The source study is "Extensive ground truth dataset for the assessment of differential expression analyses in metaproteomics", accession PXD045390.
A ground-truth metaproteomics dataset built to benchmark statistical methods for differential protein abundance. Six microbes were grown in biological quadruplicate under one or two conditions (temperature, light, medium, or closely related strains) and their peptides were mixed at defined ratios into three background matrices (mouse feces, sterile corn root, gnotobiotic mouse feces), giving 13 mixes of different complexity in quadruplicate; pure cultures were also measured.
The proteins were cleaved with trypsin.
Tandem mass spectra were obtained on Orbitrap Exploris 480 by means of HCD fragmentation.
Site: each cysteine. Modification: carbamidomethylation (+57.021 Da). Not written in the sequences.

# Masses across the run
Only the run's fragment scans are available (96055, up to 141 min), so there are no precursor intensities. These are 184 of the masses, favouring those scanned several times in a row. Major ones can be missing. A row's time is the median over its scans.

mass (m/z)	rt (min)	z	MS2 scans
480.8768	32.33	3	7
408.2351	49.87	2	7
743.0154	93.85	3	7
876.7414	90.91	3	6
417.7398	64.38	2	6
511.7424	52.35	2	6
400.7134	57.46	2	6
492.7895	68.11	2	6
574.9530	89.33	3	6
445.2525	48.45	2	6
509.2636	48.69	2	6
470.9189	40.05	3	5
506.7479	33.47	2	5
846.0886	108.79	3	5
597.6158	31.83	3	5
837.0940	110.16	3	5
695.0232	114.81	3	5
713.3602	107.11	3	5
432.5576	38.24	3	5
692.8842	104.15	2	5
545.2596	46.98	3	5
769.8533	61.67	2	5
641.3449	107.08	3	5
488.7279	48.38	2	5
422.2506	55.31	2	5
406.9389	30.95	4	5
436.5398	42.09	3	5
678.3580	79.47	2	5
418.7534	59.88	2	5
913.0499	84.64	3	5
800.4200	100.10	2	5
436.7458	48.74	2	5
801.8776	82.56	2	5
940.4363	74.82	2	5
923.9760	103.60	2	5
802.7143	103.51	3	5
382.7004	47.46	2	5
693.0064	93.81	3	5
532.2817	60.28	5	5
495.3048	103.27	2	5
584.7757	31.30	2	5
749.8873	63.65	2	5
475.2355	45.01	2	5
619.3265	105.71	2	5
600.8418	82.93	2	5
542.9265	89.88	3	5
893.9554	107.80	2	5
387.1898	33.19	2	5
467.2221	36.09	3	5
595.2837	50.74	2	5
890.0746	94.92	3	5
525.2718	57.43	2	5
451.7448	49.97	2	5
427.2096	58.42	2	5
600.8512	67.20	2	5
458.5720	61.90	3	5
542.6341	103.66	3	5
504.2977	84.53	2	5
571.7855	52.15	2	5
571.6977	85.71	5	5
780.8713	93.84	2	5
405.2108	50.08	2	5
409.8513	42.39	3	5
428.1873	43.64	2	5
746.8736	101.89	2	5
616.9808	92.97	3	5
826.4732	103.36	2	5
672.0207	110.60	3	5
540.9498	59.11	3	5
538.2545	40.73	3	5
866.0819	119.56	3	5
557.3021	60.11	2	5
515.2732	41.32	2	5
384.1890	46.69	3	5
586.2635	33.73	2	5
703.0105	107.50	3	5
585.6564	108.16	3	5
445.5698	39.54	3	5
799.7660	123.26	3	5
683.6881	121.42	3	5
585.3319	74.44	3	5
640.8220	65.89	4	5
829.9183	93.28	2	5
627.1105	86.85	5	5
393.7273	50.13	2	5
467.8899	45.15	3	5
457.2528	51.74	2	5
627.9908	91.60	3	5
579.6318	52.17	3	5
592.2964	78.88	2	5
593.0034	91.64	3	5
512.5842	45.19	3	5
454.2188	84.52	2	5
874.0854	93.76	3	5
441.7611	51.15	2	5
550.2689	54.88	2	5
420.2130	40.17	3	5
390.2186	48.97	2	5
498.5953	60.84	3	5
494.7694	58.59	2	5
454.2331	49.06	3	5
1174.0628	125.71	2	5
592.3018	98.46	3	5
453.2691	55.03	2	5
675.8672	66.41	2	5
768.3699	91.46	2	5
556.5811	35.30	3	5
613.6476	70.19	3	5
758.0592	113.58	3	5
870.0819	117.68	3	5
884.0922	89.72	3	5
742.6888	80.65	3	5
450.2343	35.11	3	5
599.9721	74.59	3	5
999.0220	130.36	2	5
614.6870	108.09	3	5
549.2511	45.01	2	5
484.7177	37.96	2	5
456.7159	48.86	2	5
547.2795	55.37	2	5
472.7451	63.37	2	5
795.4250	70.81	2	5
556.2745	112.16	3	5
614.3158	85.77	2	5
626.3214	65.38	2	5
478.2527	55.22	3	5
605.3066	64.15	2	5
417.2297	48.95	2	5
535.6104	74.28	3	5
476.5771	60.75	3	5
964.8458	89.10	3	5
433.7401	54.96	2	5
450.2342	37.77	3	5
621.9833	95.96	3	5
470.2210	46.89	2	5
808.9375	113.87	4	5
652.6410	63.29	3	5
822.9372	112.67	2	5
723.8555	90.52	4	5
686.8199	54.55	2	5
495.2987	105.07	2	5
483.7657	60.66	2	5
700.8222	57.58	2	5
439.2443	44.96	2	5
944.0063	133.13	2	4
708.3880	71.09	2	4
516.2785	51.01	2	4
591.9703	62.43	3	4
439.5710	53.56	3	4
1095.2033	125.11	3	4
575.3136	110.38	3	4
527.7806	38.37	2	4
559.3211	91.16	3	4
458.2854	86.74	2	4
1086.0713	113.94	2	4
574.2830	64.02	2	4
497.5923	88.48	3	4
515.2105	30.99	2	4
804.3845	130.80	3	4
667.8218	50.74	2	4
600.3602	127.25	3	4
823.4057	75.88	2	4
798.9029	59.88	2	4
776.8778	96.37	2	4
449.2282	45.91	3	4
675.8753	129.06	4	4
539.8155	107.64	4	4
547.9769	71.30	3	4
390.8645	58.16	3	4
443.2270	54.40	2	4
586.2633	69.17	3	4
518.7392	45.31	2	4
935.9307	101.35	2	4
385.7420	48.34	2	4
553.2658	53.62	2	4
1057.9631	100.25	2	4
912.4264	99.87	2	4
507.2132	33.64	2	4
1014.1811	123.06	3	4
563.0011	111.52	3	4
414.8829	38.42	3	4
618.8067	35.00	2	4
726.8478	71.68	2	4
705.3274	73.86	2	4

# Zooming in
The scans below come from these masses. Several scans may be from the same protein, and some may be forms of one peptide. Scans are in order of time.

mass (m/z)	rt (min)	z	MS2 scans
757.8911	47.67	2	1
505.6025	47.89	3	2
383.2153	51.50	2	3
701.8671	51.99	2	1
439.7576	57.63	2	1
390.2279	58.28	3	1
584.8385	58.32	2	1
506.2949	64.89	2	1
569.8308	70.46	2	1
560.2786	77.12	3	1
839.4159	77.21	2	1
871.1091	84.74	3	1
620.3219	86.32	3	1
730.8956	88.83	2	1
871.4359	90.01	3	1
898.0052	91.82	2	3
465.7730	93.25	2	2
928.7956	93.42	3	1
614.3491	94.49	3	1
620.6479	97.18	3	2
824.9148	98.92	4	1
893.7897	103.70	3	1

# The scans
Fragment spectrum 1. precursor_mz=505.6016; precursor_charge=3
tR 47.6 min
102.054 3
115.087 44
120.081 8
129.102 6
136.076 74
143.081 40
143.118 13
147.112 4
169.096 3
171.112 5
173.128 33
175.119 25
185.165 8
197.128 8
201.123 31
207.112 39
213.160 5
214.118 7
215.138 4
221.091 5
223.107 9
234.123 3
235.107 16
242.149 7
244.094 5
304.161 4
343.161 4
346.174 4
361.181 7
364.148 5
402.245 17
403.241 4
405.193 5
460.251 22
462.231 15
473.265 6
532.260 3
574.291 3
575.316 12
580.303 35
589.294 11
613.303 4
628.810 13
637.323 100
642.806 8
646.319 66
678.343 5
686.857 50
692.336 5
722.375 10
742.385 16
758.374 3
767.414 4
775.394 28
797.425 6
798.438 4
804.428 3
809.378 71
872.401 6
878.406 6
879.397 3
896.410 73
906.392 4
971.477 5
Fragment matches: y1 +R = 175.119, y3 +QV = 402.245, y5 +GD = 574.291, y7 +PA = 742.385, y10++ +FNR = 580.303, y11++ +N = 637.323, y12++ +V = 686.857, y13++ +A = 722.375, b2 +AA = 143.081, b3 +V = 242.149, y11-NH3++ = 628.810, y12-NH3++ = 678.343, a2 = 115.087, internal-AGD = 244.094, internal-DQV = 343.161, internal-NFNR = 532.260, Imm-F = 120.081
Likeliest peptide: AAVNFNRPAGDQVR
Probability correct: 0.99
Other contenders: none in contention
Protein: LysM domain-containing protein (RL1535, Q1MJ30, Rhizobium johnstonii)
Probable second peptide in the scan: ISYGEGVER [z=2] - b2 = 201.123, y2 = 304.161, y4 = 460.251, y5 = 589.294, y6 = 646.319, y7 = 809.378, y8 = 896.410

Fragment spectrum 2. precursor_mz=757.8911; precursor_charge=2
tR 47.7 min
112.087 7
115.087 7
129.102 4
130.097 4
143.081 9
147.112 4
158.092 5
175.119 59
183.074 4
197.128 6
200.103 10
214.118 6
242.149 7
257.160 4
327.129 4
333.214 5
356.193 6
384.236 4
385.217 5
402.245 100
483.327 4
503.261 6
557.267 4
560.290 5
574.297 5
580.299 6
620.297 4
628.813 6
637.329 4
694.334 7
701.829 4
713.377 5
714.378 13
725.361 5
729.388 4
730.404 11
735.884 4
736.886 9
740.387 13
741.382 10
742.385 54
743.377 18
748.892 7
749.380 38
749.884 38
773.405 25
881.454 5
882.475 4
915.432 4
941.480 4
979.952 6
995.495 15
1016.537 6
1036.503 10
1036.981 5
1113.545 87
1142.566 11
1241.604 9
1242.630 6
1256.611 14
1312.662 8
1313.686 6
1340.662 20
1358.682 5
The same neutral mass as scan 1, at another charge and at about the same time. Shared peaks include that scan's b2, b3, y1, y3, y5, y7, y10++ and y11++.
Fragment matches: y1 +R = 175.119, y3 +QV = 402.245, y5 +GD = 574.297, y7 +PA = 742.385, y10++ +FNR = 580.299, y11++ +N = 637.329, b2 +AA = 143.081, b3 +V = 242.149, b4 +N = 356.193, b5 +F = 503.261, b7 +NR = 773.405, b11 = 1113.545, b12 +Q = 1241.604, b13 +V = 1340.662, y1-NH3 = 158.092, y2-NH3 = 257.160, y3-H2O = 384.236, y3-NH3 = 385.217, y7-NH3 = 725.361, y8-NH3 = 881.454, y9-NH3 = 995.495, y10-NH3 = 1142.566, y11-NH3 = 1256.611, y11-NH3++ = 628.813, y13-H2O++ = 713.377, a2 = 115.087, prec-H2O++ = 748.892, prec-NH3++ = 749.380, internal-VN = 214.118, Imm-R-NH3 = 112.087, prec-NH3++ isotope = 749.884
Likeliest peptide: AAVNFNRPAGDQVR
Probability correct: 0.99
Other contenders: none in contention
Protein: LysM domain-containing protein (RL1535, Q1MJ30, Rhizobium johnstonii)

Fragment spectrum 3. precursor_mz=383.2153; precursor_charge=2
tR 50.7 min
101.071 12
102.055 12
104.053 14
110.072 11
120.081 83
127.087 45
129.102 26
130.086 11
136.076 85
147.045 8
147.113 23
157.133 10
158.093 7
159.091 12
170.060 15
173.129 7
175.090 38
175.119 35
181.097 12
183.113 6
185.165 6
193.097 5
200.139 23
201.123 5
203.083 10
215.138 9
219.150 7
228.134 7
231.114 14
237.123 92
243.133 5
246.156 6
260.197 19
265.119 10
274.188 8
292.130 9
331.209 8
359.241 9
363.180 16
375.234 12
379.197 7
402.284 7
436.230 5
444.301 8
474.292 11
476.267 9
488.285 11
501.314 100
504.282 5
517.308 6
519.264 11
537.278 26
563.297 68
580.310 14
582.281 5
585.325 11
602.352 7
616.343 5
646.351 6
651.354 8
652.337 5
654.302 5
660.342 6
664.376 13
Fragment matches: y1 +R = 175.119, y2 +V = 274.188, y3 +G = 331.209, y5 +GL = 501.314, y6 +Y = 664.376, b2 +TY = 265.119, y1-NH3 = 158.093, a2 = 237.123, internal-GLG = 228.134, Imm-Y = 136.076
Likeliest peptide: TYGLGVR
Probability correct: 0.99
Other contenders: none in contention
Protein: LysM domain-containing protein (RL1535, Q1MJ30, Rhizobium johnstonii)

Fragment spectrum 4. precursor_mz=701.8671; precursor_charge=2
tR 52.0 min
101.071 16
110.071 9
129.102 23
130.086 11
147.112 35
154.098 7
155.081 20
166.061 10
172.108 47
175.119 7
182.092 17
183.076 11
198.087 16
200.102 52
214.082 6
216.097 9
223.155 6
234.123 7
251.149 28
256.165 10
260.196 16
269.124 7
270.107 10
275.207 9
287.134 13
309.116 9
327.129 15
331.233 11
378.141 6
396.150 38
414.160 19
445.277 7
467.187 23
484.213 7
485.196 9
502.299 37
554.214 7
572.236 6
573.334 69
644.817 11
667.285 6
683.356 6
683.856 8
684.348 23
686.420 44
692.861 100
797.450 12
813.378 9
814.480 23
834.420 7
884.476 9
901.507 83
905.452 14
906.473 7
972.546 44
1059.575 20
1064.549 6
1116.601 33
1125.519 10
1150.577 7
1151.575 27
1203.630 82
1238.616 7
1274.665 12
Fragment matches: y1 +K = 147.112, y2 +L = 260.196, y3 +A = 331.233, y4 +N = 445.277, y5 +G = 502.299, y6 +A = 573.334, y7 +I = 686.420, y8 +Q = 814.480, y9 +S = 901.507, y10 +A = 972.546, y11 +S = 1059.575, y12 +G = 1116.601, y13 +S = 1203.630, y14 +A = 1274.665, b2 +QA = 200.102, b3 +S = 287.134, y1-H2O = 129.102, y1-NH3 = 130.086, y8-NH3 = 797.450, y9-NH3 = 884.476, b2-H2O = 182.092, b2-NH3 = 183.076, b3-H2O = 269.124, b3-NH3 = 270.107, b4-NH3 = 327.129, b5-NH3 = 414.160, b6-H2O = 484.213, b6-NH3 = 485.196, b9-NH3 = 813.378, b13-H2O = 1125.519, b14-H2O = 1238.616, a1 = 101.071, a2 = 172.108, prec-H2O++ = 692.861, internal-SQ-H2O = 198.087, internal-SQ = 216.097
Likeliest peptide: QASGSASQIAGNALK
Probability correct: 0.99
Other contenders: none in contention
Protein: LysM domain-containing protein (RL1535, Q1MJ30, Rhizobium johnstonii)

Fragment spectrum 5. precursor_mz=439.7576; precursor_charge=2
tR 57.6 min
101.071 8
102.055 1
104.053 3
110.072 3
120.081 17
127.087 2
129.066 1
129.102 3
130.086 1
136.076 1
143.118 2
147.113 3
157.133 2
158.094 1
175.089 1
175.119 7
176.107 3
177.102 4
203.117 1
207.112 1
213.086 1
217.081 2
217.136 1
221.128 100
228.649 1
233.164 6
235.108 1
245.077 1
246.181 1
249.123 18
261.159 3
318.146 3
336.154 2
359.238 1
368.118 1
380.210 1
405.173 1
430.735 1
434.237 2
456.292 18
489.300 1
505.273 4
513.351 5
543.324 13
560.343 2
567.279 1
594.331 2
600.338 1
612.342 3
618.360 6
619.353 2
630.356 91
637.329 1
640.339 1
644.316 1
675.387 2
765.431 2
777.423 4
Fragment matches: y1 +R = 175.119, y4 +GTT = 434.237, y5 +A = 505.273, y6 +I = 618.360, y7 +F = 765.431, b2 +IF = 261.159, y1-NH3 = 158.094, y6-H2O = 600.338, a2 = 233.164, Imm-F = 120.081
Likeliest peptide: IFIAGTTR
Probability correct: 0.85
Other contenders: other, 0.15
Protein: LysM domain-containing protein (RL1535, Q1MJ30, Rhizobium johnstonii)
Probable second peptide in the scan: TFSSPLAR [z=2] - b2 = 249.123, b3 = 336.154, y3 = 359.238, y4 = 456.292, y5 = 543.324, y6 = 630.356, y7 = 777.423

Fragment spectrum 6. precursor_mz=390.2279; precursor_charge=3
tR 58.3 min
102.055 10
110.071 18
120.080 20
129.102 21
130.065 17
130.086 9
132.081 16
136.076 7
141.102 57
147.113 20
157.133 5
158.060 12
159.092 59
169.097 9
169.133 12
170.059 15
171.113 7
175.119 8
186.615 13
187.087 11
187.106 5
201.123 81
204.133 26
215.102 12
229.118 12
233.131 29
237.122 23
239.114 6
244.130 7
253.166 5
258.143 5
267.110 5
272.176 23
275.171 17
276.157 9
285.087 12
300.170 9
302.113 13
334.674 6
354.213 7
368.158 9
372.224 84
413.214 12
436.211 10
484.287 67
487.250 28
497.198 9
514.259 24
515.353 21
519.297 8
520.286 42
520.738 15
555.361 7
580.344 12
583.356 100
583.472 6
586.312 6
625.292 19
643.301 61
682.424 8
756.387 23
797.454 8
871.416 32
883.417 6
Fragment matches: y1 +K = 147.113, y2 +G = 204.133, y3 +A = 275.171, y4 +P = 372.224, y4++ = 186.615, y5 +D = 487.250, y5++ = 244.130, b4 = 484.287, b5 +V = 583.356, b6 +V = 682.424, b7 +D = 797.454, y1-H2O = 129.102, y1-NH3 = 130.086, y2-NH3 = 187.106, y3-NH3 = 258.143, y4-H2O = 354.213, b2-NH3 = 253.166, a5 = 555.361
Likeliest peptide: IRVDVVDPAGK
Probability correct: 0.99
Other contenders: none in contention
Protein: LysM domain-containing protein (RL1535, Q1MJ30, Rhizobium johnstonii)
Probable second peptide in the scan: LWDIETHEK [z=3] - y2 = 276.157, b2 = 300.170, y3 = 413.214, y4 = 514.259, y5 = 643.301, y6 = 756.387, y7 = 871.416

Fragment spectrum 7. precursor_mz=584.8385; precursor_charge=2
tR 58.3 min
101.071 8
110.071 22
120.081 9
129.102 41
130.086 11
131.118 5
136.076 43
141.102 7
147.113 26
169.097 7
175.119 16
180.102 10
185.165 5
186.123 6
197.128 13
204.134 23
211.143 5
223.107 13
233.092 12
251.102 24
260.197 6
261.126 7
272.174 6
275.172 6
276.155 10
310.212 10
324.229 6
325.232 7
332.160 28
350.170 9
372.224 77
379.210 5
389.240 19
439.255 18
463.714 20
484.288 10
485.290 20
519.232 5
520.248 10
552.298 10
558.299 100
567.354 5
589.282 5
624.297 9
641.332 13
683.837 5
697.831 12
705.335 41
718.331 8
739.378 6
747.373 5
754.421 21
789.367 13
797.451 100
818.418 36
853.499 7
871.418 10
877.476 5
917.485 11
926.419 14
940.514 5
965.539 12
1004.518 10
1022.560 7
The same neutral mass as scan 6, at another charge and at about the same time. The peaks in common include scan 6's b4, b7, y1, y2, y3 and y4.
Fragment matches: y1 +K = 147.113, y2 +G = 204.134, y3 +A = 275.172, y4 +P = 372.224, b4 = 484.288, b7 +VVD = 797.451, b9 +PA = 965.539, b10 +G = 1022.560, y1-H2O = 129.102, y1-NH3 = 130.086, y2-H2O = 186.123, b8-NH3 = 877.476
Likeliest peptide: IRVDVVDPAGK
Probability correct: 0.99
Other contenders: none in contention
Protein: LysM domain-containing protein (RL1535, Q1MJ30, Rhizobium johnstonii)
Probable second peptide in the scan: YSVLM[Oxidation]PNTAR [z=2] - y1 = 175.119, b2 = 251.102, b3 = 350.170, y5 = 558.299, y6 = 705.335, y7 = 818.418, y8 = 917.485, y9 = 1004.518

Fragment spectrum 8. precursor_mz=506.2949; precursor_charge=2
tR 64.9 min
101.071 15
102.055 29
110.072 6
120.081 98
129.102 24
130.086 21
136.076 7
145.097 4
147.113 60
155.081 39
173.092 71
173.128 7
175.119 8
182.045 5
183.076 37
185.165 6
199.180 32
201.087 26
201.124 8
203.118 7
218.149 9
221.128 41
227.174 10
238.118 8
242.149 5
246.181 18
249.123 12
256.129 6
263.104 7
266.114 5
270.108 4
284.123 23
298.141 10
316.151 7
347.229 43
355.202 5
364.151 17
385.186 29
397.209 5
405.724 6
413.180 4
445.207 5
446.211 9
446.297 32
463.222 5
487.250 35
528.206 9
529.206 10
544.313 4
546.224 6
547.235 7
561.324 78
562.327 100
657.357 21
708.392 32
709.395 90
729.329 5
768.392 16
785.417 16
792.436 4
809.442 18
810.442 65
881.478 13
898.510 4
Fragment matches: y1 +K = 147.113, y2 +A = 218.149, y5 +PGD = 487.250, y7 +GL = 657.357, y8 +Q = 785.417, y9 +L = 898.510, b2 +LL = 227.174, y1-H2O = 129.102, y1-NH3 = 130.086, y2-NH3 = 201.124, y3-NH3 = 316.151, y8-NH3 = 768.392, y9-NH3 = 881.478, a2 = 199.180, Imm-Q = 101.071
Likeliest peptide: LLQGLPGDAK
Probability correct: 0.99
Other contenders: none in contention
Protein: LysM domain-containing protein (RL1535, Q1MJ30, Rhizobium johnstonii)
Probable second peptide in the scan: EATFDVTVK [z=2] - b2 = 201.087, y2 = 246.181, y3 = 347.229, y4 = 446.297, y5 = 561.324, y6 = 708.392, y7 = 809.442

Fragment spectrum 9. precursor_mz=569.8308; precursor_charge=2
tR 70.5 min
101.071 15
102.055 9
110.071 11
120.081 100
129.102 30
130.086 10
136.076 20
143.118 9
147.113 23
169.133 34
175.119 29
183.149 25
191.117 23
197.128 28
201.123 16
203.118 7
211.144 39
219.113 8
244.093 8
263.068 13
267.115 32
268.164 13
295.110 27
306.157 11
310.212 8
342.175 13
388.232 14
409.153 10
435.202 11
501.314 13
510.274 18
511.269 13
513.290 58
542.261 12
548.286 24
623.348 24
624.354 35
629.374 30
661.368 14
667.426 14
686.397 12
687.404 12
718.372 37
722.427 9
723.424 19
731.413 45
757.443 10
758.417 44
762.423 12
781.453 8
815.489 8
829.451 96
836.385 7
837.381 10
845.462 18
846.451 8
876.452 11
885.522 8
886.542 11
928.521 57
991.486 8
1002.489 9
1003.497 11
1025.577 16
Fragment matches: y1 +R = 175.119, y4 +AAA = 388.232, y5 +L = 501.314, y6 +Q = 629.374, y7 +E = 758.417, y8 +A = 829.451, y9 +V = 928.521, y10 +P = 1025.577, y10++ = 513.290, b2 +LP = 211.144, b3 +V = 310.212, a2 = 183.149, internal-PVA = 268.164, Imm-Q = 101.071, Imm-E = 102.055
Likeliest peptide: LPVAEQLAAAR
Probability correct: 0.99
Other contenders: none in contention
Protein: LysM domain-containing protein (RL1535, Q1MJ30, Rhizobium johnstonii)

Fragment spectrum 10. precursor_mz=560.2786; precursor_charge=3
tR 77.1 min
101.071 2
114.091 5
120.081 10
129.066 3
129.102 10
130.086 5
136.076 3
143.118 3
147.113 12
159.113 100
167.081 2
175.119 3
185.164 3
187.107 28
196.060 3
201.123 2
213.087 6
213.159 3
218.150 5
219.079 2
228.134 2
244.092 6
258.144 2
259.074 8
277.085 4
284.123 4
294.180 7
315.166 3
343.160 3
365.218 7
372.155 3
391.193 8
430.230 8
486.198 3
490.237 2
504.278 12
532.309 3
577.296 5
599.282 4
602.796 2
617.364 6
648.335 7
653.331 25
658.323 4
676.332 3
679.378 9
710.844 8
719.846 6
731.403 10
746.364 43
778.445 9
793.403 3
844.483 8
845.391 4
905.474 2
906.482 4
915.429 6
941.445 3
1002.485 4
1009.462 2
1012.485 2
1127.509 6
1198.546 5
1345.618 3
Fragment matches: y1 +K = 147.113, y2 +F = 294.180, y3 +A = 365.218, y5 +PD = 577.296, y6 +A = 648.335, y10 = 1002.485, y12++ +FR = 653.331, y13++ +D = 710.844, y14++ +A = 746.364, b2 +SV = 187.107, b3 +A = 258.144, y1-H2O = 129.102, y1-NH3 = 130.086, b6-H2O = 658.323, b10-H2O = 1012.485, a2 = 159.113, internal-PD = 213.087, internal-DAP = 284.123, internal-ADFR = 490.237, Imm-F = 120.081
Likeliest peptide: SVADFRPAADAPDAFK selected as M+1
Probability correct: 0.99
Other contenders: none in contention
Protein: LysM domain-containing protein (RL1535, Q1MJ30, Rhizobium johnstonii)

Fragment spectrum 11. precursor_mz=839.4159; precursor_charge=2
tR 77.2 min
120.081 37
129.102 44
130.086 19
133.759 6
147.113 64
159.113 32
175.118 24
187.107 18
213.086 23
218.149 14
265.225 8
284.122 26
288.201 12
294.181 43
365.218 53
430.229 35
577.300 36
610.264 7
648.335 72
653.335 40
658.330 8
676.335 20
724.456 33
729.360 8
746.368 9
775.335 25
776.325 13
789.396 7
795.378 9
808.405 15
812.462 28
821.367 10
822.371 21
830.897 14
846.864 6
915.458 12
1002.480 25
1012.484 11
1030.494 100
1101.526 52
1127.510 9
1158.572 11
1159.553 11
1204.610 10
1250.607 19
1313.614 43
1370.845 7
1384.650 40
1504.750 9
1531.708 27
Fragment matches: y1 +K = 147.113, y2 +F = 294.181, y3 +A = 365.218, y5 +PD = 577.300, y6 +A = 648.335, y10 = 1002.480, y11 +R = 1158.572, y12++ +F = 653.335, y14++ +AD = 746.368, b2 +SV = 187.107, b6 = 676.335, b9 +PAA = 915.458, b10 +D = 1030.494, b11 +A = 1101.526, b13 +PD = 1313.614, b14 +A = 1384.650, b15 +F = 1531.708, y1-H2O = 129.102, y1-NH3 = 130.086, b6-H2O = 658.330, b10-H2O = 1012.484, a2 = 159.113, prec-NH3++ = 830.897, internal-PD = 213.086, internal-DAP = 284.122, Imm-F = 120.081
Likeliest peptide: SVADFRPAADAPDAFK
Probability correct: 0.99
Other contenders: none in contention
Protein: LysM domain-containing protein (RL1535, Q1MJ30, Rhizobium johnstonii)

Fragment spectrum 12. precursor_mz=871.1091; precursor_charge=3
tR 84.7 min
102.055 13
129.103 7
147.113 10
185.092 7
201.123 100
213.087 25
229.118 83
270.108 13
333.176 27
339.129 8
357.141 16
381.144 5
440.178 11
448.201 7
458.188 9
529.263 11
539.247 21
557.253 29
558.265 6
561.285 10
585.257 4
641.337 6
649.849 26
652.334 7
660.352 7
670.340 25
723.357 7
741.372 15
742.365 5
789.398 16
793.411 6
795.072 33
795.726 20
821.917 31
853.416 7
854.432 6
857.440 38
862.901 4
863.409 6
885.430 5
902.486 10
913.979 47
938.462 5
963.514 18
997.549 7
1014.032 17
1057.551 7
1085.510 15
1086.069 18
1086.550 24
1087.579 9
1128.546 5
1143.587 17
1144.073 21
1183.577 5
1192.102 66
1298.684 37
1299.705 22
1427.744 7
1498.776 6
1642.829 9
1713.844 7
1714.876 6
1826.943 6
Fragment matches: y1 +K = 147.113, y3 +GE = 333.176, y4 +D = 448.201, y5 +L = 561.285, y6 +V = 660.352, y7 +E = 789.398, y8 +L = 902.486, y10 +GK = 1087.579, y12 +PN = 1298.684, y12++ = 649.849, y13 +E = 1427.744, y14 +A = 1498.776, y15++ +S = 793.411, y16 +G = 1642.829, y16++ = 821.917, y17 +A = 1713.844, y17++ = 857.440, y18 +I = 1826.943, y18++ = 913.979, y19++ +V = 963.514, y20++ +T = 1014.032, y21++ +S = 1057.551, y22++ +G = 1086.069, y23++ +D = 1143.587, y24++ +P = 1192.102, y24+++ = 795.072, b2 +VE = 229.118, b6 = 585.257, y1-H2O = 129.103, y12-NH3++ = 641.337, y14-NH3++ = 741.372, y24-NH3++ = 1183.577, a2 = 201.123, a6 = 557.253, internal-PD-CO = 185.092, internal-PD = 213.087, internal-PDG = 270.108, internal-PDGS = 357.141, internal-PDGST = 458.188, Imm-E = 102.055
Likeliest peptide: VEPDGSTVIAGSAEPNGKLEVLDGEK
Probability correct: 0.99
Other contenders: none in contention
Protein: LysM domain-containing protein (RL1535, Q1MJ30, Rhizobium johnstonii)

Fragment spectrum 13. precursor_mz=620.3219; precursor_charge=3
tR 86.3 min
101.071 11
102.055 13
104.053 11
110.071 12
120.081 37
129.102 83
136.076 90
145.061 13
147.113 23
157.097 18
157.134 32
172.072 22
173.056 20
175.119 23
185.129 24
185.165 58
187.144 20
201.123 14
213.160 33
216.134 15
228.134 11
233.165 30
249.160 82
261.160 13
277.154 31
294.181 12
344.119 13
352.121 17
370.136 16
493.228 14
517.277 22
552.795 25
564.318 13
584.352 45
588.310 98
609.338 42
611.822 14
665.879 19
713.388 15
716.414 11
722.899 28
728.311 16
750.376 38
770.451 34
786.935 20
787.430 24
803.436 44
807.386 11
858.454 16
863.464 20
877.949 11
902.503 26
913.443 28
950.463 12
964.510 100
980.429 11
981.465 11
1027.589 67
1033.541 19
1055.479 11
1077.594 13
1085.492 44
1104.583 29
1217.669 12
Fragment matches: y1 +R = 175.119, y6 = 588.310, y8 +SK = 803.436, y9 +V = 902.503, y10 +M = 1033.541, y10++ = 517.277, y11 +A = 1104.583, y11++ = 552.795, y12 +L = 1217.669, y12++ = 609.338, y13++ +L = 665.879, y14++ +N = 722.899, y16++ +GA = 786.935, b2 +DG = 173.056, b4 +NG = 344.119, y18-H2O++ = 863.464, a2 = 145.061, Imm-M = 104.053, y16++ isotope = 787.430
Likeliest peptide: DGNGANLLAMVSKPGTASR
Probability correct: 0.99
Other contenders: none in contention
Protein: LysM domain-containing protein (RL1535, Q1MJ30, Rhizobium johnstonii)

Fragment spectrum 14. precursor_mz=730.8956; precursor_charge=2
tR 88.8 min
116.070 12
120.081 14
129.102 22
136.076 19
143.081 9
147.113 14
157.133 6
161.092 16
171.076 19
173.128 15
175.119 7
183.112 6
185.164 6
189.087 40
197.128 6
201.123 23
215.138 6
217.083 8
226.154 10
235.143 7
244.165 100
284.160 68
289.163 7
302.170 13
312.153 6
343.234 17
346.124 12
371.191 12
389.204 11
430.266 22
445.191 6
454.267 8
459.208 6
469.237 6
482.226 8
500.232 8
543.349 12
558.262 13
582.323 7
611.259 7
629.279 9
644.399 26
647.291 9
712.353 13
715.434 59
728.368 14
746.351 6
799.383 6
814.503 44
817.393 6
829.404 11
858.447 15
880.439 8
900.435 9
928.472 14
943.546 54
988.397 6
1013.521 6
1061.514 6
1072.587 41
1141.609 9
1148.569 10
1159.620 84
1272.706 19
Fragment matches: y1 +K = 147.113, y2 +P = 244.165, y3 +V = 343.234, y4 +S = 430.266, y5 +I = 543.349, y6 +T = 644.399, y7 +A = 715.434, y8 +V = 814.503, y9 +E = 943.546, y10 +E = 1072.587, y11 +S = 1159.620, y12 +L = 1272.706, b2 +ST = 189.087, b3 +L = 302.170, b4 +S = 389.204, b6 +EE = 647.291, b7 +V = 746.351, b8 +A = 817.393, y1-H2O = 129.102, y2-H2O = 226.154, y11-H2O = 1141.609, b2-H2O = 171.076, b3-H2O = 284.160, b4-H2O = 371.191, b5-H2O = 500.232, b6-H2O = 629.279, b8-H2O = 799.383, b9-H2O = 900.435, b10-H2O = 1013.521, a2 = 161.092, internal-LS-CO = 173.128, internal-LS-H2O = 183.112, internal-VP = 197.128, internal-LS = 201.123, internal-TL = 215.138, internal-SE = 217.083, internal-SEE = 346.124, internal-SEEV = 445.191, internal-LSEE = 459.208
Likeliest peptide: STLSEEVATISVPK
Probability correct: 0.99
Other contenders: none in contention
Protein: LysM domain-containing protein (RL1535, Q1MJ30, Rhizobium johnstonii)

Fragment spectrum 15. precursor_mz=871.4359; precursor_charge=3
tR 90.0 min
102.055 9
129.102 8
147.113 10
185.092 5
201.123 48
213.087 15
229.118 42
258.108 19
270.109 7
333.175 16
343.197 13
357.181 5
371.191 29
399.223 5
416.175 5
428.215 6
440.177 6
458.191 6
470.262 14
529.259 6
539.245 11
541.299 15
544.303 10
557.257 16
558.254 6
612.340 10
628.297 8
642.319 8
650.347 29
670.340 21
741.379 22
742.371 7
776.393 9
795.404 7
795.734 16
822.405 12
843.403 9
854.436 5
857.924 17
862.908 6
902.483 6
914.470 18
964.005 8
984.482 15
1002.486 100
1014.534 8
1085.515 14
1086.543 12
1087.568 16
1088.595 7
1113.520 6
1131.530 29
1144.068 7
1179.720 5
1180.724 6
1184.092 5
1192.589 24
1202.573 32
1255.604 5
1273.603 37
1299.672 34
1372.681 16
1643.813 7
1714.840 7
Against scan 12, the neutral mass is about 0.98 Da heavier. The peaks in common include that scan's b2, y1, y3 and y8. Moved by the same mass, divided by the ion's charge: that scan's y12 to 1299.672, y12++ to 650.347, y16 to 1643.813, y16++ to 822.405, y17 to 1714.840.
Fragment matches: y1 +K = 147.113, y3 +GE = 333.175, y8 = 902.483, y10++ +GK = 544.303, y12 +PN[Deamidated] = 1299.672, y12++ = 650.347, y16 = 1643.813, y16++ = 822.405, y17 +A = 1714.840, y17++ = 857.924, y18++ +I = 914.470, y19++ +V = 964.005, y20++ +T = 1014.534, y22++ +GS = 1086.543, y23++ +D = 1144.068, y24++ +P = 1192.589, b2 +VE = 229.118, y1-H2O = 129.102, y14-H2O++ = 741.379, y24-NH3++ = 1184.092, a2 = 201.123, internal-PDG = 270.109, internal-PDGST = 458.191, internal-PDGSTV = 557.257, Imm-E = 102.055
Likeliest peptide: VEPDGSTVIAGSAEPN[Deamidated]GKLEVLDGEK
Probability correct: 0.95
Other contenders: none in contention
Protein: LysM domain-containing protein (RL1535, Q1MJ30, Rhizobium johnstonii)

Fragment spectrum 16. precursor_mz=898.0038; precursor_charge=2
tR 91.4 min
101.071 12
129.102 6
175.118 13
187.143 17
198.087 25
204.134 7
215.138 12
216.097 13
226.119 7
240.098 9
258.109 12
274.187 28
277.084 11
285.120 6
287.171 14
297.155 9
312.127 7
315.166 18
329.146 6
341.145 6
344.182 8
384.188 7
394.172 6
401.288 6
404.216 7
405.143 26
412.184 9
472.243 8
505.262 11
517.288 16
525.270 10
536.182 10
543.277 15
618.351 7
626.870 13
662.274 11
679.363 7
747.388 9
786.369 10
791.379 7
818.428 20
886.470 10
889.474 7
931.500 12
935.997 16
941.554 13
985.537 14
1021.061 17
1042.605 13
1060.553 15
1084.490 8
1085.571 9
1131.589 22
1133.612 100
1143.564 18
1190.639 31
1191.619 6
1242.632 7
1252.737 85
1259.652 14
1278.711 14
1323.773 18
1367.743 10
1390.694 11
Fragment matches: y1 +R = 175.118, y3 +II = 401.288, y9 = 941.554, y10 +T = 1042.605, y12 +PL = 1252.737, y12++ = 626.870, y13 +A = 1323.773, b2 +TI = 215.138, b3 +E = 344.182, b4 +Q = 472.243, b5 +A = 543.277, y12-NH3++ = 618.351, b5-H2O = 525.270, a2 = 187.143, internal-QAP = 297.155, internal-EQA = 329.146, Imm-Q = 101.071
Likeliest peptide: TIEQAPLTANNAAVIIR
Probability correct: 0.99
Other contenders: none in contention
Protein: LysM domain-containing protein (RL1535, Q1MJ30, Rhizobium johnstonii)
Probable second peptide in the scan: M[Oxidation]EQMQAEIAELTAEGK [z=2] - y2 = 204.134, b2 = 277.084, y4 = 404.216, b3 = 405.143, y5 = 505.262, b4 = 536.182, y7 = 747.388, y8 = 818.428, y10 = 1060.553, y11 = 1131.589, y12 = 1259.652, y13 = 1390.694

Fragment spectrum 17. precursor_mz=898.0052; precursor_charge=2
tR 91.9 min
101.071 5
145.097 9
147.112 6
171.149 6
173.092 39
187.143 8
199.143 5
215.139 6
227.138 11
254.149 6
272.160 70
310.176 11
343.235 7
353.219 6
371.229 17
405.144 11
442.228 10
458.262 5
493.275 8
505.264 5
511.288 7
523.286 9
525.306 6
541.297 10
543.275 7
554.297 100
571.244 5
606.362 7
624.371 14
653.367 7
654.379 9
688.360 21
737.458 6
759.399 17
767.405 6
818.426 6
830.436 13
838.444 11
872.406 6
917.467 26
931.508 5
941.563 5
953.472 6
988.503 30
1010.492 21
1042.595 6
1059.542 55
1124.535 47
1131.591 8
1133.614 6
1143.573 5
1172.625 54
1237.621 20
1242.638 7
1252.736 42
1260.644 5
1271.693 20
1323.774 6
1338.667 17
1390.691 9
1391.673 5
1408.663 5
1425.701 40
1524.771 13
Fragment matches: y6 = 688.360, y7 +A = 759.399, y8 +A = 830.436, y9 +S = 917.467, y10 +A = 988.503, y11 +A = 1059.542, y12 +I = 1172.625, internal-GPV = 254.149
Likeliest peptide: IAAGPVIIAASAAPETVSR selected as M+1
Probability correct: 0.90
Other contenders: none in contention
Probable second peptide in the scan: TAVVSTINGDANVPFYK [z=2] - y1 = 147.112, b2 = 173.092, b3 = 272.160, y2 = 310.176, b4 = 371.229, b5 = 458.262, y4 = 554.297, y5 = 653.367, y6 = 767.405, y7 = 838.444, y8 = 953.472, y9 = 1010.492, y10 = 1124.535, y11 = 1237.621, b13 = 1242.638, y12 = 1338.667, y13 = 1425.701, y14 = 1524.771

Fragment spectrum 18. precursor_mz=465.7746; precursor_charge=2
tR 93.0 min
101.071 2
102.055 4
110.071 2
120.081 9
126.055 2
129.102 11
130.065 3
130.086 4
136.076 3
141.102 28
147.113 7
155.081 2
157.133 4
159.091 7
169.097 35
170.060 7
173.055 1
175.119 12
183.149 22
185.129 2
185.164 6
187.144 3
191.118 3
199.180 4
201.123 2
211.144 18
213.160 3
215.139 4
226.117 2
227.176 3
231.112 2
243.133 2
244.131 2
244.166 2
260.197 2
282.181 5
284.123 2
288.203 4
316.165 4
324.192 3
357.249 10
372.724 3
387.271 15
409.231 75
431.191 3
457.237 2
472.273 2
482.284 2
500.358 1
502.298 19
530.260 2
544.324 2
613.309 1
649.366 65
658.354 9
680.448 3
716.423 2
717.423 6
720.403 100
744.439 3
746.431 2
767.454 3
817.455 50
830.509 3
Fragment matches: y1 +R = 175.119, y2 +L = 288.203, y3 +V = 387.271, y4 +D = 502.298, y5 +F = 649.366, y6 +A = 720.403, y7 +P = 817.455, y7++ = 409.231, b2 +LP = 211.144, b3 +A = 282.181, a2 = 183.149, internal-PA-CO = 141.102, internal-PA = 169.097, internal-VL-CO = 185.164, internal-VL = 213.160, internal-PAF = 316.165, internal-PAFD = 431.191, internal-PAFDV = 530.260, Imm-F = 120.081
Likeliest peptide: LPAFDVLR
Probability correct: 0.99
Other contenders: none in contention
Protein: LysM domain-containing protein (RL1535, Q1MJ30, Rhizobium johnstonii)

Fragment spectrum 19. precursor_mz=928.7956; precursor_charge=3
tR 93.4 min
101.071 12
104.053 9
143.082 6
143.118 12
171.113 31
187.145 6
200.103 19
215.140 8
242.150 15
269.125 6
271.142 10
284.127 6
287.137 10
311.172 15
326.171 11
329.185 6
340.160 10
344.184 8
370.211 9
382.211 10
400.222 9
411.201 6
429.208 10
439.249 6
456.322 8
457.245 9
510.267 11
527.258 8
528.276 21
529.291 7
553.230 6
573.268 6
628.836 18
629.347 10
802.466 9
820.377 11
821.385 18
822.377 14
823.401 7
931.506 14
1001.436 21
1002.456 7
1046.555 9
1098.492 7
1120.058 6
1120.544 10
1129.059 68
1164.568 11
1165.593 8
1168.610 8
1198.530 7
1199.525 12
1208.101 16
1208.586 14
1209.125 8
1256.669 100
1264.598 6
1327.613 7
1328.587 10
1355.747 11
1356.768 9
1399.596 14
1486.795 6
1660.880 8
Fragment matches: y7 = 802.466, y8 +E = 931.506, y9 +D = 1046.555, y11 +PL = 1256.669, y11++ = 628.836, y12 +V = 1355.747, y13 +M = 1486.795, y22++ = 1129.059, y23++ +A = 1164.568, y24++ +S = 1208.101, b2 +VA = 171.113, b3 +A = 242.150, b4 +Q = 370.211, b5 +S = 457.245, b6 +A = 528.276, y22-H2O++ = 1120.058, y22-NH3++ = 1120.544, b6-H2O = 510.267, a2 = 143.118, internal-AA = 143.082, internal-AQ = 200.103, internal-AQS-H2O = 269.125, internal-AAQ = 271.142, internal-AQS = 287.137, internal-PLD = 326.171, Imm-Q = 101.071, Imm-M = 104.053
Likeliest peptide: VAAQSAPADANGASSMVPLDEGELDKLK
Probability correct: 0.90
Other contenders: none in contention
Protein: LysM domain-containing protein (RL1535, Q1MJ30, Rhizobium johnstonii)

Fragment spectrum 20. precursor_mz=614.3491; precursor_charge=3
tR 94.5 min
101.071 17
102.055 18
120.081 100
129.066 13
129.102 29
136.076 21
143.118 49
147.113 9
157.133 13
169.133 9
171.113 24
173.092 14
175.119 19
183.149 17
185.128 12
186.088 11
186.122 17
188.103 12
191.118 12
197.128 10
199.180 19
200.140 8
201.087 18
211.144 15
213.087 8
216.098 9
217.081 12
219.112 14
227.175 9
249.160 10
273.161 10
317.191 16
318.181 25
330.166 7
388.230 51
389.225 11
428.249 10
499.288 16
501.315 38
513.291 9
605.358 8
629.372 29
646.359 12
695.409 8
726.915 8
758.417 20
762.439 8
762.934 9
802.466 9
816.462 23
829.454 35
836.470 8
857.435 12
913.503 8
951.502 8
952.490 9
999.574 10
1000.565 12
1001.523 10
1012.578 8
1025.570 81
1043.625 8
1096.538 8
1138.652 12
Relative to scan 9, this peptide measures about 702.38 Da heavier. Shared peaks include scan 9's y1, y4, y5, y6, y7, y8, y10 and y10++. Shifted by that mass: scan 9's b2 to 913.503 (b9 here), b3 to 1012.578 (b10 here).
Fragment matches: y1 +R = 175.119, y3 +AA = 317.191, y4 +A = 388.230, y5 +L = 501.315, y6 +Q = 629.372, y7 +E = 758.417, y8 +A = 829.454, y10 +PV = 1025.570, y10++ = 513.291, y11 +L = 1138.652, y14++ +EGK = 726.915, y15++ +A = 762.439, b2 +GL = 171.113, b3 +F = 318.181, b4 +A = 389.225, b8 = 816.462, b9 +P = 913.503, b10 +V = 1012.578, b15++ = 762.934, a2 = 143.118, internal-LA-CO = 157.133, internal-PV-CO = 169.133, internal-AE-CO = 173.092, internal-LP-CO = 183.149, internal-LA = 185.128, internal-GK = 186.122, internal-FA-CO = 191.118, internal-PV = 197.128, internal-AE = 201.087, internal-LP = 211.144, internal-FA = 219.112, internal-EGKL = 428.249, Imm-Q = 101.071, Imm-E = 102.055, Imm-F = 120.081
Likeliest peptide: GLFAEGKLPVAEQLAAAR
Probability correct: 0.99
Other contenders: none in contention
Protein: LysM domain-containing protein (RL1535, Q1MJ30, Rhizobium johnstonii)

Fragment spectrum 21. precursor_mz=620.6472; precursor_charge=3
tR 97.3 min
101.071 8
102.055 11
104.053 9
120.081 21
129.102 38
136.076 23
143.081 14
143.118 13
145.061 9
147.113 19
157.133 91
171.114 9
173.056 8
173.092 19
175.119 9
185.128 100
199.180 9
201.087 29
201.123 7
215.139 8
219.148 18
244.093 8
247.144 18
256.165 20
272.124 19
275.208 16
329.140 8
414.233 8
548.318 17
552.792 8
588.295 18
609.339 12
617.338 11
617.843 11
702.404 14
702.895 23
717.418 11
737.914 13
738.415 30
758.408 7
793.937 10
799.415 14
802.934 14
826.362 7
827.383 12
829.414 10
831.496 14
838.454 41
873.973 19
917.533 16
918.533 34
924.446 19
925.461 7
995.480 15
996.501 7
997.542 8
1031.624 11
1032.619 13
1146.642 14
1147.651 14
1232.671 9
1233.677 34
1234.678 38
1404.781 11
Fragment matches: y1 +R = 175.119, y11++ = 552.792, y12++ +L = 609.339, y15++ +ANL = 758.408, b2 +DG = 173.056, b9 = 827.383, a2 = 145.061, Imm-M = 104.053
Likeliest peptide: DGN[Deamidated]GANLLAMVSKPGTASR
Probability correct: 0.45
Other contenders: other, 0.55
Protein: LysM domain-containing protein (RL1535, Q1MJ30, Rhizobium johnstonii), if the peptide is right

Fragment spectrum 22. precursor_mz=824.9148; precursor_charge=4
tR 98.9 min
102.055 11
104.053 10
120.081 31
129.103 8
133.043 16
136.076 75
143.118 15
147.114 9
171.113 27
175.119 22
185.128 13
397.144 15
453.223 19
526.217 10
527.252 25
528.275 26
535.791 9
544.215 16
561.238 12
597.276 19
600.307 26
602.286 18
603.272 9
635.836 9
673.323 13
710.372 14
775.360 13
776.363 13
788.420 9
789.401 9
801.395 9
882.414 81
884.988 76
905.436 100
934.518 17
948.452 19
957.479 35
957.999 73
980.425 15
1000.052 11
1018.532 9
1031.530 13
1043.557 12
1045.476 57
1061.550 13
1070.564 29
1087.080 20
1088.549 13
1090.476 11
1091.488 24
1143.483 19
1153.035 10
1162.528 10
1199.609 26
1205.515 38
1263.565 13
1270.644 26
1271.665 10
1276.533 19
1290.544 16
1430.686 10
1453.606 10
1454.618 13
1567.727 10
Compared with scan 19, the neutral mass is about 512.27 Da heavier. The peaks in common include scan 19's b2 and b6. Moved by the same mass, divided by the ion's charge: that scan's y11++ to 884.988 (y16++ here).
Fragment matches: y1 +K = 147.114, y16++ = 884.988, y17++ +V = 934.518, y18++ +M = 1000.052, y19++ +S = 1043.557, y20++ +S = 1087.080, b2 +VA = 171.113, b6 = 528.275, b10 = 882.414, y1-H2O = 129.103, y23-NH3++ = 1199.609, a2 = 143.118, Imm-E = 102.055, Imm-M = 104.053
Likeliest peptide: VAAQSAPADANGASSMVPLDEGELDKLKVEVGK
Probability correct: 0.90
Other contenders: none in contention
Protein: LysM domain-containing protein (RL1535, Q1MJ30, Rhizobium johnstonii)
Probable second peptide in the scan: VAEAFRDPALEACYGDLCYVR [z=3] - y1 = 175.119, b9 = 957.479, y8 = 1045.476, b10 = 1070.564, b12 = 1270.644

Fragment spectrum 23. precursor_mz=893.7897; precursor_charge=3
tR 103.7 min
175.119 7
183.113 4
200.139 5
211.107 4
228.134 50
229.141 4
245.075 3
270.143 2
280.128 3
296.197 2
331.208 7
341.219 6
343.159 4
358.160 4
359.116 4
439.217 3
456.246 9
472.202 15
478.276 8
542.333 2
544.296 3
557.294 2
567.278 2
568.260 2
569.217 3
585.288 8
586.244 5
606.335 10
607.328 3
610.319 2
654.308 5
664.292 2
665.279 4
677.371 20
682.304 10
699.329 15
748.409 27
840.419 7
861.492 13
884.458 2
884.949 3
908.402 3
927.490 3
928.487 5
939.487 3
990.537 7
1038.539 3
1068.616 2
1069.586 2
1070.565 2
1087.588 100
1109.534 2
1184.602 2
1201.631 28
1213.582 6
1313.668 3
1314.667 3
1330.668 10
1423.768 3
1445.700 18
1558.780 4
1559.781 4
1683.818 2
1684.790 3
Fragment matches: y1 +R = 175.119, b4 = 341.219, b5 +D = 456.246, b6 +T = 557.294
Likeliest peptide: IVAGDTFVM[Oxidation]HPGFTGTWKVIETTR
Probability correct: 0.20
Other contenders: LGGMIAELTAAPAPATPSANDVGSNQPK selected as M+1, 0.15; other, 0.65
Another sequence also explains some of the peaks.

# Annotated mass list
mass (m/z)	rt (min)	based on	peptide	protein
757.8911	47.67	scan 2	AAVNFNRPAGDQVR	LysM domain-containing protein (Q1MJ30)
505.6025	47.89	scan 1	AAVNFNRPAGDQVR	LysM domain-containing protein (Q1MJ30)
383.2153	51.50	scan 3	TYGLGVR	LysM domain-containing protein (Q1MJ30)
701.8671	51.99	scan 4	QASGSASQIAGNALK	LysM domain-containing protein (Q1MJ30)
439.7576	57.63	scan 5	IFIAGTTR	LysM domain-containing protein (Q1MJ30)
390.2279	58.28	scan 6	IRVDVVDPAGK	LysM domain-containing protein (Q1MJ30)
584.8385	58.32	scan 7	IRVDVVDPAGK	LysM domain-containing protein (Q1MJ30)
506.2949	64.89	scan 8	LLQGLPGDAK	LysM domain-containing protein (Q1MJ30)
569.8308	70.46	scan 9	LPVAEQLAAAR	LysM domain-containing protein (Q1MJ30)
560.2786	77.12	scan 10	SVADFRPAADAPDAFK selected as M+1	LysM domain-containing protein (Q1MJ30)
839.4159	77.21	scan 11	SVADFRPAADAPDAFK	LysM domain-containing protein (Q1MJ30)
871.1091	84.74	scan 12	VEPDGSTVIAGSAEPNGKLEVLDGEK	LysM domain-containing protein (Q1MJ30)
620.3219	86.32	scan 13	DGNGANLLAMVSKPGTASR	LysM domain-containing protein (Q1MJ30)
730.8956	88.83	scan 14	STLSEEVATISVPK	LysM domain-containing protein (Q1MJ30)
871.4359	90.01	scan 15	VEPDGSTVIAGSAEPN[Deamidated]GKLEVLDGEK	LysM domain-containing protein (Q1MJ30)
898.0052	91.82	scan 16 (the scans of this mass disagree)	TIEQAPLTANNAAVIIR	LysM domain-containing protein (Q1MJ30)
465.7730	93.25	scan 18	LPAFDVLR	LysM domain-containing protein (Q1MJ30)
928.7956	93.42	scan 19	VAAQSAPADANGASSMVPLDEGELDKLK	LysM domain-containing protein (Q1MJ30)
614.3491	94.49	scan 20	GLFAEGKLPVAEQLAAAR	LysM domain-containing protein (Q1MJ30)
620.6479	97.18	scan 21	DGN[Deamidated]GANLLAMVSKPGTASR (only a guess)	LysM domain-containing protein (Q1MJ30), if the peptide is right
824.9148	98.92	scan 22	VAAQSAPADANGASSMVPLDEGELDKLKVEVGK	LysM domain-containing protein (Q1MJ30)
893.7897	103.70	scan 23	IVAGDTFVM[Oxidation]HPGFTGTWKVIETTR (only a guess)	-

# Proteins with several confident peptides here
- Scans 1, 2, 3, 4, 5, 6, 7, 8, 9, 10, 11, 12, 13, 14, 15, 16, 18, 19, 20 and 22: 16 peptides of LysM domain-containing protein (RL1535, Q1MJ30, Rhizobium johnstonii). These scans cover residues 188-221, 260-292, 377-384, 424-434, 439-485, 492-509, 518-558, 595-611 and 623-629 of its 676 residues. Scan 21 may belong here too.